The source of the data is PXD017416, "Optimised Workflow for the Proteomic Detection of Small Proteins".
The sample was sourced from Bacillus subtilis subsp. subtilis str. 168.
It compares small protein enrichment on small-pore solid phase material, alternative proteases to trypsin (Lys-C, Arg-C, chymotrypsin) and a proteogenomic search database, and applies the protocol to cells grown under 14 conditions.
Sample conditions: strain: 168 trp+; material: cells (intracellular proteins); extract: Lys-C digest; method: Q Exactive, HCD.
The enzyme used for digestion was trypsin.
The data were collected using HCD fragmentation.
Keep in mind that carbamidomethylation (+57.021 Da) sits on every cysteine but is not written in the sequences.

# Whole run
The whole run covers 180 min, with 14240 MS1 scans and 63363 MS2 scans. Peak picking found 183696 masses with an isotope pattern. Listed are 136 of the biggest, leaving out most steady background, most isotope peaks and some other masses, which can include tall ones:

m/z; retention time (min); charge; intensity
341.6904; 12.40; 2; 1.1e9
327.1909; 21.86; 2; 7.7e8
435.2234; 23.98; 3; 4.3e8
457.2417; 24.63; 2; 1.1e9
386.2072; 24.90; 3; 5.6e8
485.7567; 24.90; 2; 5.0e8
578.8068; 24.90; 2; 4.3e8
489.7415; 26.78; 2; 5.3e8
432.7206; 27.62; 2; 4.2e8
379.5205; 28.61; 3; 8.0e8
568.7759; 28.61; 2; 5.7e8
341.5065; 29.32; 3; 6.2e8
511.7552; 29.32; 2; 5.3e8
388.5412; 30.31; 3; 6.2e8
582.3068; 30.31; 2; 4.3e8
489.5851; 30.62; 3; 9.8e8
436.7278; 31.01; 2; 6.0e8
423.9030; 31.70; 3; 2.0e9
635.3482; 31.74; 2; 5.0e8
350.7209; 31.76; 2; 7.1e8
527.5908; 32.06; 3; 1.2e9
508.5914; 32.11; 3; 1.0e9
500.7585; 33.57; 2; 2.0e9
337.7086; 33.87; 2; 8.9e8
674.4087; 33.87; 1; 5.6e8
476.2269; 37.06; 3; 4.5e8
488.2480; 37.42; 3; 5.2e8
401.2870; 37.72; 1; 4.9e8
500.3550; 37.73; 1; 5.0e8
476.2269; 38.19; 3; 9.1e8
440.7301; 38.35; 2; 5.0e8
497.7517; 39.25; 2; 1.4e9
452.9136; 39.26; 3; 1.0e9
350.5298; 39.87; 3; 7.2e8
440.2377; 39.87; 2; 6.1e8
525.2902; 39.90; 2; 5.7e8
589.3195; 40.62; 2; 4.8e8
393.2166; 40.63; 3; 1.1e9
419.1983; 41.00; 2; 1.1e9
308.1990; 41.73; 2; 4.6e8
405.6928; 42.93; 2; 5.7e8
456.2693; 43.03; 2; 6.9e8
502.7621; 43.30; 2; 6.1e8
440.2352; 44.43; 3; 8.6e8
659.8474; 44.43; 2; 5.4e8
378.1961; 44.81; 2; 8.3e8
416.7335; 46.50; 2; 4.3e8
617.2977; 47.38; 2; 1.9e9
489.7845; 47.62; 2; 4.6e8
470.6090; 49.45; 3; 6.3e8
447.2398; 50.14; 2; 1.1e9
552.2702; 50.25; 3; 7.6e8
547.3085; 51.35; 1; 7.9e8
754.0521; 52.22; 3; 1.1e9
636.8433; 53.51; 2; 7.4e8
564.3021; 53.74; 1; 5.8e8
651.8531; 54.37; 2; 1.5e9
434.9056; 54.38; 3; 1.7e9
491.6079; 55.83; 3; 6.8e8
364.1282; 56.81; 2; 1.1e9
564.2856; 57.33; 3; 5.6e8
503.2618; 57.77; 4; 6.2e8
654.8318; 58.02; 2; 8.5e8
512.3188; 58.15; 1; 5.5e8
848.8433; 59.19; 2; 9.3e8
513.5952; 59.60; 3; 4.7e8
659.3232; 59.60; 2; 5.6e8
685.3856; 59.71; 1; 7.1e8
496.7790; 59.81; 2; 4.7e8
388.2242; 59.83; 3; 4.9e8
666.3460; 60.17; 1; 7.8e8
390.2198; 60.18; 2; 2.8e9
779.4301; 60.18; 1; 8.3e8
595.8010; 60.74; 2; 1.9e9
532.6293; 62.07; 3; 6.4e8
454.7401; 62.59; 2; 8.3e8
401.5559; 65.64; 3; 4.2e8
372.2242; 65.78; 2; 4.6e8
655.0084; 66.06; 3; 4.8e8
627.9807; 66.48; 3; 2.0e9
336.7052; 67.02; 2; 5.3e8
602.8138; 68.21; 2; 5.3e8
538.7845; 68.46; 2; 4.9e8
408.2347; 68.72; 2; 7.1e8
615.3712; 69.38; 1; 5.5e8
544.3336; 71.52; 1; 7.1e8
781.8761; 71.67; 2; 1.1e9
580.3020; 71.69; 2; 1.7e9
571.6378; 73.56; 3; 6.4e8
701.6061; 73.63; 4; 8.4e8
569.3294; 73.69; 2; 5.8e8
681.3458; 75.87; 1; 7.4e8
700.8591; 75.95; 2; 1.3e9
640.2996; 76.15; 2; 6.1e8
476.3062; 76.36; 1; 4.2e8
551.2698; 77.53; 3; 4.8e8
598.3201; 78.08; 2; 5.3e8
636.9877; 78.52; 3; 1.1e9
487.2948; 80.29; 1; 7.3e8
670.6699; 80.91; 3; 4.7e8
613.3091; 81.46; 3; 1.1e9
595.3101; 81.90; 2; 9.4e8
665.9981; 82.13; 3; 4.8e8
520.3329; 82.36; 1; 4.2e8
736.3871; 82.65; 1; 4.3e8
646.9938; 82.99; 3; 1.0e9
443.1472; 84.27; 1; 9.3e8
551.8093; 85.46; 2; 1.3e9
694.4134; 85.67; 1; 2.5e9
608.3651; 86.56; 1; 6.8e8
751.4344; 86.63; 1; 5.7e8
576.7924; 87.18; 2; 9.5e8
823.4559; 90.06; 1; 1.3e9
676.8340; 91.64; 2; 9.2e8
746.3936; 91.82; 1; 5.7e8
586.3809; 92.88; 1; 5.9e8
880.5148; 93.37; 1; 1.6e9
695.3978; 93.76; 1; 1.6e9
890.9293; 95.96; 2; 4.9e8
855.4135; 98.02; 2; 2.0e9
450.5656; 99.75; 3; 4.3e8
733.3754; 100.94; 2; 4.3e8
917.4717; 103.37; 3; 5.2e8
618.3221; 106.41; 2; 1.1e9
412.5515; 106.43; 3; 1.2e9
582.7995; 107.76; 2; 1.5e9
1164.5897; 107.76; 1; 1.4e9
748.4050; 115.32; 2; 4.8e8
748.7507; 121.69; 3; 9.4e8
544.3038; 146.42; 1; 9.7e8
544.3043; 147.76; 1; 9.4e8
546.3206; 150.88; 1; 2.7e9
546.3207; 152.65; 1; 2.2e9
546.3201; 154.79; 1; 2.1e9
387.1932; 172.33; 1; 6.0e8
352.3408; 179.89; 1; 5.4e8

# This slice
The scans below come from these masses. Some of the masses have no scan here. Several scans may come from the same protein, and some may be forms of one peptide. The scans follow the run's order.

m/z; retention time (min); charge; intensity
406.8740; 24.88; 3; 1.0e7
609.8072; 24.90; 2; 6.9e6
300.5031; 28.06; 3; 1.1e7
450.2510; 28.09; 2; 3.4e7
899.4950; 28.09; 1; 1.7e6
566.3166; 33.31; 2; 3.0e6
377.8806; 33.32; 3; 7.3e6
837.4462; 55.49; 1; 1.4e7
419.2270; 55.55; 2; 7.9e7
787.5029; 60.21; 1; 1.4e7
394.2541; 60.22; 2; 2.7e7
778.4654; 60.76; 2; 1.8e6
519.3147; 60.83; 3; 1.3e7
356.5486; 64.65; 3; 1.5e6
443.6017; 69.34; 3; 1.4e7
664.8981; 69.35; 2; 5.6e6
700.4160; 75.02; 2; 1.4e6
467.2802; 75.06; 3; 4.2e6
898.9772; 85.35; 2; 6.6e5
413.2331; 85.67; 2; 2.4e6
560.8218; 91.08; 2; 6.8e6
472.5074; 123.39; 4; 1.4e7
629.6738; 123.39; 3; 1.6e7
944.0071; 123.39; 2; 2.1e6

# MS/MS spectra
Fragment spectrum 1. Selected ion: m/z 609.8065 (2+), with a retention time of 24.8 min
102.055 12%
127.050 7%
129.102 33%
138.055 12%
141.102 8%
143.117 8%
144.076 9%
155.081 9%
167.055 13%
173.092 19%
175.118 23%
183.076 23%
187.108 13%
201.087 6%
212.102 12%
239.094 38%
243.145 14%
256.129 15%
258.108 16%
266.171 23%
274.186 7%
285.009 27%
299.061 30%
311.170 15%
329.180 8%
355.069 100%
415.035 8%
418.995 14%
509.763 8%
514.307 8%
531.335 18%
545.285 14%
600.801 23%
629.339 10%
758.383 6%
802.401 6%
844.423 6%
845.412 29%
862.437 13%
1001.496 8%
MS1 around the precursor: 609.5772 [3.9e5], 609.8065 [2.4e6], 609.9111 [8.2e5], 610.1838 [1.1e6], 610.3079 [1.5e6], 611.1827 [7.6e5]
Sequence: EAGVSEDTRVR (0.99)
Fragment assignments:
- 102.055: a1
- 173.092: a2
- 175.118: y1
- 183.076: b2-18
- 201.087: b2
- 258.108: b3
- 274.186: y2
- 509.763: y9^2
- 514.307: y4-17
- 531.335: y4
- 545.285: y10^2
- 600.801: parent-18^2
- 629.339: y5-17
- 758.383: y6-17
- 844.423: y7-18
- 845.412: y7-17
- 862.437: y7
- 1001.496: y9-17

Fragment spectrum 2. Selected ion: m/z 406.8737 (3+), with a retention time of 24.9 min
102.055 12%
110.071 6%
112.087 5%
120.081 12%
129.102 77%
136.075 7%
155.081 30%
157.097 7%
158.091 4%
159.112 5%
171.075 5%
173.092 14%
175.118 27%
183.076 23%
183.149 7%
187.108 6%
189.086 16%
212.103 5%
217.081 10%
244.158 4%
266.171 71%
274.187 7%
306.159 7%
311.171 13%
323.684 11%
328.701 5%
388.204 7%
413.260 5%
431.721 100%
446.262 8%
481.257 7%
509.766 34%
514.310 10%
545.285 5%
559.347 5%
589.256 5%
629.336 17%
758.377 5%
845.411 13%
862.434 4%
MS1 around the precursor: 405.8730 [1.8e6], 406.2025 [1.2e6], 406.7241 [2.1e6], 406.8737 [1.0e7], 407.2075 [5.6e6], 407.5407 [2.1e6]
Same neutral mass as scan 1, at another charge and at about the same time. The peaks in common include that scan's y1, y2, y7, y9^2 and y10^2.
Sequence: EAGVSEDTRVR (0.99)
Fragment assignments:
- 102.055: a1
- 112.087: Imm-R-17
- 129.102: int(GV-28)
- 157.097: int(GV)
- 158.091: y1-17
- 159.112: int(VS-28)
- 173.092: a2
- 175.118: y1
- 183.076: b2-18
- 187.108: int(VS)
- 189.086: int(SE-28)
- 217.081: int(SE)
- 266.171: y4^2
- 274.187: y2
- 323.684: y5^2
- 388.204: y6^2
- 413.260: y3-17
- 431.721: y7^2
- 481.257: y8^2
- 509.766: y9^2
- 514.310: y4-17
- 545.285: y10^2
- 629.336: y5-17
- 758.377: y6-17
- 845.411: y7-17
- 862.434: y7

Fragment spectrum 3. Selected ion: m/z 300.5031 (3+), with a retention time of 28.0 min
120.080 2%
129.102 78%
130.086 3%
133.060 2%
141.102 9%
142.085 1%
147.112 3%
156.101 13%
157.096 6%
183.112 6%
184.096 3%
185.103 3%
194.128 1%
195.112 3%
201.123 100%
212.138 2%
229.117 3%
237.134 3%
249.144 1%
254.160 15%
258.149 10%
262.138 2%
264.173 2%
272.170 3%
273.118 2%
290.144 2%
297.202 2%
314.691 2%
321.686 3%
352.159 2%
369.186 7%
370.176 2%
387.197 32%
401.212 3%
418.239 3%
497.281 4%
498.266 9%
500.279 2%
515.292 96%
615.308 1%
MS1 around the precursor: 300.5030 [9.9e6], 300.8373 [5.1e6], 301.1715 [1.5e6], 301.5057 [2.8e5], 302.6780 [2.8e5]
Sequence: GVDIPRDK (0.99)
Fragment assignments:
- 129.102: a2
- 130.086: y1-17
- 147.112: y1
- 157.096: b2
- 201.123: int(DI-28)
- 229.117: int(DI)
- 249.144: y4-18^2
- 254.160: int(PR)
- 258.149: y4^2
- 262.138: y2
- 314.691: y5^2
- 369.186: int(PRD)
- 401.212: y3-17
- 418.239: y3
- 497.281: y4-18
- 498.266: y4-17
- 515.292: y4

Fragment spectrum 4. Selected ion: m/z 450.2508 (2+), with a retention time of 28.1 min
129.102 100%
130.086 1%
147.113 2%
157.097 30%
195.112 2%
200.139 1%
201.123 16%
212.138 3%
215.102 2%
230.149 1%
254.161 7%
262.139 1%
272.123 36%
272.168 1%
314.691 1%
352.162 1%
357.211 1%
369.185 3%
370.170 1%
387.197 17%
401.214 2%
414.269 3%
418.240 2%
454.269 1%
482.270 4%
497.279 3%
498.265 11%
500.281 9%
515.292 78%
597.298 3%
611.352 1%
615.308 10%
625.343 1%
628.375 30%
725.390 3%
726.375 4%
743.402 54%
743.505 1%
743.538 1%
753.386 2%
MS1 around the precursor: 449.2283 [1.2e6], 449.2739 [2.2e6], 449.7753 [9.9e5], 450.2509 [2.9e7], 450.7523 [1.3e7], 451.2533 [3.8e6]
The same neutral mass as scan 3, in a different charge state and at about the same time. The peaks in common include that scan's b2, y1, y2, y3, y4 and y5^2.
Sequence: GVDIPRDK (0.99)
Fragment assignments:
- 129.102: a2
- 130.086: y1-17
- 147.113: y1
- 157.097: b2
- 215.102: int(VD)
- 254.161: int(PR)
- 262.139: y2
- 272.123: b3
- 314.691: y5^2
- 369.185: int(PRD)
- 401.214: y3-17
- 418.240: y3
- 482.270: int(DIPR)
- 497.279: y4-18
- 498.265: y4-17
- 515.292: y4
- 611.352: y5-17
- 628.375: y5
- 725.390: y6-18
- 726.375: y6-17
- 743.402: y6
- 753.386: b7

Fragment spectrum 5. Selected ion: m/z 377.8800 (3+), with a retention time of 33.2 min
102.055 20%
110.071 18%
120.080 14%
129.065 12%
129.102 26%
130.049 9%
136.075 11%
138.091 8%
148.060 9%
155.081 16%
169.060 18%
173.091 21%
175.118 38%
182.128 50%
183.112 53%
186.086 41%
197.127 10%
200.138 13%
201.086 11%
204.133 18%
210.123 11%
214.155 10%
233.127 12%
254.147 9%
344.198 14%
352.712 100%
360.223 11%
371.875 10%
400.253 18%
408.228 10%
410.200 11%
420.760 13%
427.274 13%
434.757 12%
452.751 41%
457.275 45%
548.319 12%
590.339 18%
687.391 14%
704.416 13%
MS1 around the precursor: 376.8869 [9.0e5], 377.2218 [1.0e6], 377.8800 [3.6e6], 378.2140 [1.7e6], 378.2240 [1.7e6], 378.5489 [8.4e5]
Sequence: QVAEPYIRR (0.90)
Fragment assignments:
- 102.055: Imm-E
- 136.075: Imm-Y
- 175.118: y1
- 200.138: a2
- 210.123: b2-18
- 344.198: y5-17^2
- 352.712: y5^2
- 371.875: parent-18^3
- 408.228: y6-18^2
- 410.200: b4-18
- 427.274: y3-17
- 452.751: y7^2
- 590.339: y4-17
- 687.391: y5-17
- 704.416: y5

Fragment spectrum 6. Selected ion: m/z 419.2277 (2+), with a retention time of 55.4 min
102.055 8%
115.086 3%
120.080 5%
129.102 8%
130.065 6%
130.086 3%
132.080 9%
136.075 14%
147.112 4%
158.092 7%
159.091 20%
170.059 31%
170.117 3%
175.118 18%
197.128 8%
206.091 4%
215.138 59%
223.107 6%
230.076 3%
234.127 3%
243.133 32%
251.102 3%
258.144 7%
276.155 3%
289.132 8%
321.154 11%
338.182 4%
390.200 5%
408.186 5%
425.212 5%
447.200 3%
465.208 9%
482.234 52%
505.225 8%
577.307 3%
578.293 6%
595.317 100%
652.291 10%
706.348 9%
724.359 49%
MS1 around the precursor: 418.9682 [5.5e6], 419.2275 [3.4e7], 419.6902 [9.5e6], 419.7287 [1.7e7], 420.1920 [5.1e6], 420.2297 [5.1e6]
Sequence: IEIGSYR (0.99)
Fragment assignments:
- 102.055: Imm-E
- 136.075: Imm-Y
- 158.092: y1-17
- 175.118: y1
- 215.138: a2
- 223.107: int(SY-28)
- 243.133: b2
- 251.102: int(SY)
- 258.144: int(IGS)
- 321.154: y2-17
- 338.182: y2
- 408.186: y3-17
- 425.212: y3
- 465.208: y4-17
- 482.234: y4
- 577.307: y5-18
- 578.293: y5-17
- 595.317: y5
- 706.348: y6-18
- 724.359: y6

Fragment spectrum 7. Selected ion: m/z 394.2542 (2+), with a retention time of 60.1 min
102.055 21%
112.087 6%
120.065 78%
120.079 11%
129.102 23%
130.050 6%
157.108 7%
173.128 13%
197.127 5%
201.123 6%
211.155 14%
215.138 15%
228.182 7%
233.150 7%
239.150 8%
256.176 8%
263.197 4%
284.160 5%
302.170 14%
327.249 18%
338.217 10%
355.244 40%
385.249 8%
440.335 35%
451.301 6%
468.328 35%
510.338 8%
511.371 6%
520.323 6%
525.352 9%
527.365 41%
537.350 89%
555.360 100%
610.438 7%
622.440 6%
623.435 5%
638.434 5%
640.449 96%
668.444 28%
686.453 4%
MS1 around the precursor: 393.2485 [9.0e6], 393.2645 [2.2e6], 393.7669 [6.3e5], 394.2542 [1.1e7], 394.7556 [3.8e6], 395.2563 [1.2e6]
Sequence: RVVISLT (0.99)
Fragment assignments:
- 102.055: y1-18
- 112.087: Imm-R-17
- 120.065: y1
- 173.128: int(IS-28)
- 201.123: int(IS)
- 215.138: y2-18
- 228.182: a2
- 233.150: y2
- 239.150: b2-17
- 256.176: b2
- 302.170: y3-18
- 327.249: a3
- 338.217: b3-17
- 355.244: b3
- 385.249: parent-18^2
- 440.335: a4
- 451.301: b4-17
- 468.328: b4
- 527.365: a5
- 537.350: b5-18
- 555.360: b5
- 640.449: a6
- 668.444: b6

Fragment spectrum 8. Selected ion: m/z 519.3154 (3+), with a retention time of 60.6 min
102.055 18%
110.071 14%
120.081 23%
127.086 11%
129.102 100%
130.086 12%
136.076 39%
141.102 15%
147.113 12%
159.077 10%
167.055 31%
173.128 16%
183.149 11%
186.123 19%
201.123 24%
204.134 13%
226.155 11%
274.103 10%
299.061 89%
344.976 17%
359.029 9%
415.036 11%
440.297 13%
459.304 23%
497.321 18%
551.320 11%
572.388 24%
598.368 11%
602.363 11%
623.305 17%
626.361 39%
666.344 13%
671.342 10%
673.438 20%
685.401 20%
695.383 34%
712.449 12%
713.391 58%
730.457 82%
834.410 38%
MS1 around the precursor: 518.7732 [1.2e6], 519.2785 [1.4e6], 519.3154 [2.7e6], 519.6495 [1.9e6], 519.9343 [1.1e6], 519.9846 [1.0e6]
Sequence: RAVIGESIGTIVRGK (0.99)
Fragment assignments:
- 102.055: Imm-E
- 129.102: y1-18
- 130.086: y1-17
- 147.113: y1
- 186.123: y2-18
- 204.134: y2
- 274.103: int(GES)
- 440.297: b4
- 459.304: y4
- 497.321: b5
- 572.388: y5
- 598.368: a6
- 626.361: b6
- 673.438: y6
- 685.401: a7
- 695.383: b7-18
- 712.449: y7-18
- 713.391: b7
- 730.457: y7

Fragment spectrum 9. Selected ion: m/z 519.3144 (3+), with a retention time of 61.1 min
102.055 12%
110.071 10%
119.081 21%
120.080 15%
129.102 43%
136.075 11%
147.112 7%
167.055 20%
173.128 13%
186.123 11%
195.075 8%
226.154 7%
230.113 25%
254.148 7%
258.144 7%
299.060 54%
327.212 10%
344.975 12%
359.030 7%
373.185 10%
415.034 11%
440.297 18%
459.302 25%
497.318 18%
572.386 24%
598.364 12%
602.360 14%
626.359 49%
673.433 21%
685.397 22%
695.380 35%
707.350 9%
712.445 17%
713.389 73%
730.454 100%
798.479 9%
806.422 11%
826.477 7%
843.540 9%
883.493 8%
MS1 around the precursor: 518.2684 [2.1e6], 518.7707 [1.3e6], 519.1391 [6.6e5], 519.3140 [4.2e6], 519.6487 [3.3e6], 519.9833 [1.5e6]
The same precursor as scan 8. The peaks in common include scan 8's b5, b6, b7, y1, y4, y5, y6 and y7.
Sequence: RAVIGESIGTIVRGK (0.99)
Fragment assignments:
- 102.055: Imm-E
- 129.102: y1-18
- 147.112: y1
- 186.123: y2-18
- 258.144: int(SIG)
- 327.212: b3
- 440.297: b4
- 459.302: y4
- 497.318: b5
- 572.386: y5
- 598.364: a6
- 626.359: b6
- 673.433: y6
- 685.397: a7
- 695.380: b7-18
- 712.445: y7-18
- 713.389: b7
- 730.454: y7
- 798.479: a8
- 826.477: b8
- 843.540: y8
- 883.493: b9

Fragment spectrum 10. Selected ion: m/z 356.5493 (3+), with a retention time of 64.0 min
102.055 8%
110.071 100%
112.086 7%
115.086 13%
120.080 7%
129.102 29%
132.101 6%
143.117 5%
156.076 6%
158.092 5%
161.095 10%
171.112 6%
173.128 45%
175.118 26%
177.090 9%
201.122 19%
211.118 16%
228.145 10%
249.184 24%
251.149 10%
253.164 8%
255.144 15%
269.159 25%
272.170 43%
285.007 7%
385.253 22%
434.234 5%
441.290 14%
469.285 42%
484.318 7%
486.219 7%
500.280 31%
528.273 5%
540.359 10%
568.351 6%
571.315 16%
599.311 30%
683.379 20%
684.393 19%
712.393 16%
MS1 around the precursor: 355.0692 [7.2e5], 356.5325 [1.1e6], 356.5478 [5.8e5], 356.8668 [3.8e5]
Sequence: ARIAGVDIPR (0.99)
Fragment assignments:
- 112.086: Imm-R-17
- 158.092: y1-17
- 175.118: y1
- 211.118: b2-17
- 228.145: b2
- 255.144: y2-17
- 272.170: y2
- 385.253: y3
- 441.290: a5
- 469.285: b5
- 500.280: y4
- 540.359: a6
- 568.351: b6
- 683.379: b7

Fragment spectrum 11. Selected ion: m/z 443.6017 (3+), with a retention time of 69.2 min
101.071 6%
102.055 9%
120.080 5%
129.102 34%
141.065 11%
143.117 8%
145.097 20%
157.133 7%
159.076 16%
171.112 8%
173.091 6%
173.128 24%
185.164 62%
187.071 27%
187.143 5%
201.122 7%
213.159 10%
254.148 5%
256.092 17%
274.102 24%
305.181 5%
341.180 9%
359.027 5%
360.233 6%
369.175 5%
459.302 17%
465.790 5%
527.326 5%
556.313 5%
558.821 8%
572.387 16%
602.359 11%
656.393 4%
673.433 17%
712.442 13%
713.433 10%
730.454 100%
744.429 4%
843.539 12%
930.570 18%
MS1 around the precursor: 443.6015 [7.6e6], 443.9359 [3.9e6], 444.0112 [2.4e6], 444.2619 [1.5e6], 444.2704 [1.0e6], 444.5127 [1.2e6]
Compared with scan 9, this peptide measures about 227.14 Da lighter. Recurring here: scan 9's y4, y5, y6, y7 and y8. Shifted by that mass: scan 9's b4 to 213.159 (b2 here).
Sequence: VIGESIGTIVRGK (0.99)
Fragment assignments:
- 102.055: Imm-E
- 129.102: y1-18
- 141.065: int(GT-18)
- 143.117: int(IG-28)
- 159.076: int(GT)
- 171.112: int(IG)
- 173.128: int(SI-28)
- 185.164: a2
- 187.071: int(GE)
- 201.122: int(SI)
- 213.159: b2
- 256.092: int(GES-18)
- 274.102: int(GES)
- 360.233: y3
- 459.302: y4
- 465.790: y9^2
- 558.821: y11^2
- 572.387: y5
- 673.433: y6
- 712.442: y7-18
- 713.433: y7-17
- 730.454: y7
- 843.539: y8
- 930.570: y9

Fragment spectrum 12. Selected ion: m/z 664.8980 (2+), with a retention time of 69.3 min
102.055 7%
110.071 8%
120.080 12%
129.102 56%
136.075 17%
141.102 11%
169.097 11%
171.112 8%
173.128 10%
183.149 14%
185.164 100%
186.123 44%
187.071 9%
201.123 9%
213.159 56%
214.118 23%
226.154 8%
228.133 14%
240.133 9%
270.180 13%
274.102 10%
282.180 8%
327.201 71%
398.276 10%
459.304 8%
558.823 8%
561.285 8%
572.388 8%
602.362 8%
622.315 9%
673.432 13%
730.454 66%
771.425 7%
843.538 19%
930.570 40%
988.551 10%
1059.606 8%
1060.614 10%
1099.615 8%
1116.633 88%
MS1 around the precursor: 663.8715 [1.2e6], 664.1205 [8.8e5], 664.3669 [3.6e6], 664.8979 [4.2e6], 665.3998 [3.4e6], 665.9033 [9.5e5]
The same neutral mass as scan 11, at another charge and at about the same time. Shared peaks include that scan's b2, y4, y5, y6, y7, y8, y9 and y11^2.
Sequence: VIGESIGTIVRGK (0.99)
Fragment assignments:
- 102.055: Imm-E
- 129.102: y1-18
- 171.112: int(IG)
- 173.128: int(SI-28)
- 185.164: a2
- 186.123: y2-18
- 187.071: int(GE)
- 201.123: int(SI)
- 213.159: b2
- 270.180: b3
- 274.102: int(GES)
- 459.304: y4
- 558.823: y11^2
- 572.388: y5
- 673.432: y6
- 730.454: y7
- 843.538: y8
- 930.570: y9
- 1059.606: y10
- 1060.614: y10 13C
- 1099.615: y11-17
- 1116.633: y11

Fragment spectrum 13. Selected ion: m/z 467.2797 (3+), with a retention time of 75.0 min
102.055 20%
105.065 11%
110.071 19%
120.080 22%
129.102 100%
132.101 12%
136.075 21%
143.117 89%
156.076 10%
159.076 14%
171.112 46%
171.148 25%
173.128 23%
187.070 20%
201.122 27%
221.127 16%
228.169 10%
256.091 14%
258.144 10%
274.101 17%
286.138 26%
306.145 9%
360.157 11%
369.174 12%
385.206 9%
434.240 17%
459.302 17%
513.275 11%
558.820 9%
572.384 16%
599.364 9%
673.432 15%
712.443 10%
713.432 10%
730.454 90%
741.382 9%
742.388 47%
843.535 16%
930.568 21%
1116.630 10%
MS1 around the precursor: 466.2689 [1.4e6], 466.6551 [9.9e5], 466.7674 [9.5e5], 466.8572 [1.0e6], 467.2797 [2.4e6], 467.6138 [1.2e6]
Against scan 11, this peptide measures about 71.03 Da heavier. Shared peaks include scan 11's y4, y5, y6, y7, y8, y9 and y11^2.
Sequence: AVIGESIGTIVRGK (0.99)
Fragment assignments:
- 102.055: Imm-E
- 129.102: y1-18
- 143.117: a2
- 171.112: b2
- 256.091: int(GES-18)
- 258.144: int(SIG)
- 274.101: int(GES)
- 459.302: y4
- 558.820: y11^2
- 572.384: y5
- 673.432: y6
- 712.443: y7-18
- 713.432: y7-17
- 730.454: y7
- 843.535: y8
- 930.568: y9
- 1116.630: y11

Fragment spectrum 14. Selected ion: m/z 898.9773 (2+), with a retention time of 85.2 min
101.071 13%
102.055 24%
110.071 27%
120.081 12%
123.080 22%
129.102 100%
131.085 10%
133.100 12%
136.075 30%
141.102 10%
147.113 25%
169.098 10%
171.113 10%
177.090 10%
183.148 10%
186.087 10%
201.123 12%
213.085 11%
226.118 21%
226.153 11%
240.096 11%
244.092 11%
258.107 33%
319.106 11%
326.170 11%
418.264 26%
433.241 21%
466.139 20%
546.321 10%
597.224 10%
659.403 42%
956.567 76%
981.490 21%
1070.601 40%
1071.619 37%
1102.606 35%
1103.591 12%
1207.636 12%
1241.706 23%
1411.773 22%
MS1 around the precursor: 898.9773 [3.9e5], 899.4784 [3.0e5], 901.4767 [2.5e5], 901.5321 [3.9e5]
Sequence: AGEQGNGINPTVIQSIAK (0.90)
Fragment assignments:
- 101.071: a2
- 102.055: Imm-E
- 129.102: y1-18
- 147.113: y1
- 201.123: y2-17
- 240.096: b3-18
- 258.107: b3
- 418.264: y4
- 546.321: y5
- 597.224: b7-17
- 659.403: y6
- 956.567: y9
- 1070.601: y10
- 1411.773: y14

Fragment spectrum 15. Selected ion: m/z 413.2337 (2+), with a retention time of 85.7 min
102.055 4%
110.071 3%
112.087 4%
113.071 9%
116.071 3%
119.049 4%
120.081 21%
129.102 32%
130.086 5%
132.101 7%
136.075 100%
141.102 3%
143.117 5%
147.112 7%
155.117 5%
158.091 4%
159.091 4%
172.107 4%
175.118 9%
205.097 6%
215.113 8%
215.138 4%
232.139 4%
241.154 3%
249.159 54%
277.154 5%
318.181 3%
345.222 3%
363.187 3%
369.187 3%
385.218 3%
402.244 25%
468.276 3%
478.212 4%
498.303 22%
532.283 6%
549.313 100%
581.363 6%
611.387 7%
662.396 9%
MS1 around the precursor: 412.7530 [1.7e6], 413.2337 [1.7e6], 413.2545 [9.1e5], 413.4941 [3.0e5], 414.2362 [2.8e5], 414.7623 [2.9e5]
Sequence: YIFGIGR (0.99)
Fragment assignments:
- 112.087: Imm-R-17
- 120.081: Imm-F
- 136.075: Imm-Y
- 158.091: y1-17
- 175.118: y1
- 205.097: int(FG)
- 215.113: y2-17
- 232.139: y2
- 249.159: a2
- 277.154: b2
- 318.181: int(IFG)
- 345.222: y3
- 385.218: y4-17
- 402.244: y4
- 532.283: y5-17
- 549.313: y5
- 662.396: y6

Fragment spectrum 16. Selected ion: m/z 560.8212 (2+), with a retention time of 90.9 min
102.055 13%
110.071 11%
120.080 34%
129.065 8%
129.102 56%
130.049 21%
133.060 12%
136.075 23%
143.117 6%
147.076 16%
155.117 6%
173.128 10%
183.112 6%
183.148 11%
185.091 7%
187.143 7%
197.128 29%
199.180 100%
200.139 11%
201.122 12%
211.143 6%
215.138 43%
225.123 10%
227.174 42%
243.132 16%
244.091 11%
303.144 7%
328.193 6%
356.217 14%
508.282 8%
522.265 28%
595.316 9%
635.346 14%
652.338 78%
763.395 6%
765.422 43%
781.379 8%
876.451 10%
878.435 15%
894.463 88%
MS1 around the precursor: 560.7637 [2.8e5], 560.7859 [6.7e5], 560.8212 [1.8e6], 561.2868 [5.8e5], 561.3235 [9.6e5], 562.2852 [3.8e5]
Sequence: LIEIGSYRGI (0.99)
Fragment assignments:
- 102.055: Imm-E
- 136.075: Imm-Y
- 199.180: a2
- 215.138: int(IE-28)
- 225.123: int(IE-18)
- 227.174: b2
- 243.132: int(IE)
- 328.193: y3-17
- 356.217: b3
- 508.282: y4
- 595.316: y5
- 652.338: y6
- 765.422: y7
- 876.451: y8-18
- 894.463: y8

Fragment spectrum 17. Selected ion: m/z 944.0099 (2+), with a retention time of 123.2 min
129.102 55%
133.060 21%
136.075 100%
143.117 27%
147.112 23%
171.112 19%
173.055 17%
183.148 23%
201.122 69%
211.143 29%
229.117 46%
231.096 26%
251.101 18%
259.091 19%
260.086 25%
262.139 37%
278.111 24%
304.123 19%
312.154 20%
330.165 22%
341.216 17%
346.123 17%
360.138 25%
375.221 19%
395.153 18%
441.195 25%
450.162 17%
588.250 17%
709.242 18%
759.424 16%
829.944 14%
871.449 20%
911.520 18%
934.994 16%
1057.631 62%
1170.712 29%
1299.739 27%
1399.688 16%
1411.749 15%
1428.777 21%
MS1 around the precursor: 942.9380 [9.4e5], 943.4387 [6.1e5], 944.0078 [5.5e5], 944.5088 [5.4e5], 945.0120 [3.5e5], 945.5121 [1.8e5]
Sequence: DLTEEELGKIRDIIDK (0.99)
Fragment assignments:
- 129.102: y1-18
- 143.117: int(LG-28)
- 147.112: y1
- 171.112: int(LG)
- 201.122: a2
- 229.117: b2
- 231.096: int(TE)
- 259.091: int(EE)
- 262.139: y2
- 312.154: b3-18
- 330.165: b3
- 360.138: int(TEE)
- 375.221: y3
- 441.195: b4-18
- 588.250: b5
- 759.424: y6
- 829.944: y14^2
- 934.994: parent-18^2
- 1057.631: y9
- 1170.712: y10
- 1299.739: y11
- 1399.688: b12
- 1411.749: y12-17
- 1428.777: y12

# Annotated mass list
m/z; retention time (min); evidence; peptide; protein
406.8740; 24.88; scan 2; EAGVSEDTRVR; rpsM
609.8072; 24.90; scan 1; EAGVSEDTRVR; rpsM
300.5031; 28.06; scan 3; GVDIPRDK; rpsM
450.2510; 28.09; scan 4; GVDIPRDK; rpsM
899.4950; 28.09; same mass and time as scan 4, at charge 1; GVDIPRDK; rpsM
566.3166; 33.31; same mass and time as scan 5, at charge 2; QVAEPYIRR; pyrH
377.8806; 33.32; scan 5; QVAEPYIRR; pyrH
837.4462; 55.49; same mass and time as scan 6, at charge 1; IEIGSYR; rpsM
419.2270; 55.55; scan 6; IEIGSYR; rpsM
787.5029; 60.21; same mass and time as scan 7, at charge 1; RVVISLT; rpsM
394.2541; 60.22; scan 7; RVVISLT; rpsM
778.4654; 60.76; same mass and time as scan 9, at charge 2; RAVIGESIGTIVRGK; pyrH
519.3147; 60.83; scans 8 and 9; RAVIGESIGTIVRGK; pyrH
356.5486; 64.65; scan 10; ARIAGVDIPR; rpsM
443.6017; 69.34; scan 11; VIGESIGTIVRGK; pyrH
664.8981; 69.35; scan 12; VIGESIGTIVRGK; pyrH
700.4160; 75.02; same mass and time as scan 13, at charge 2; AVIGESIGTIVRGK; pyrH
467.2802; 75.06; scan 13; AVIGESIGTIVRGK; pyrH
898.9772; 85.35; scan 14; AGEQGNGINPTVIQSIAK; pyrH
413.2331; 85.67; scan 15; YIFGIGR; rpsM
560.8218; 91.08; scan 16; LIEIGSYRGI; rpsM
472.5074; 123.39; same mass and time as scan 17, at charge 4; DLTEEELGKIRDIIDK; rpsM
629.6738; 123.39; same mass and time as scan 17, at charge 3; DLTEEELGKIRDIIDK; rpsM
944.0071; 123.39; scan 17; DLTEEELGKIRDIIDK; rpsM

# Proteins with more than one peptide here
- Scans 1, 2, 3, 4, 6, 7, 10, 15, 16 and 17: 8 peptides of Small ribosomal subunit protein uS13 (rpsM, P20282). These scans cover residues 2-27, 36-62 and 80-89 of its 121 residues.
- Scans 5, 8, 9, 11, 12, 13 and 14: 5 peptides of Uridylate kinase (pyrH, O31749). These scans cover residues 19-36, 109-117 and 226-240 of its 240 residues.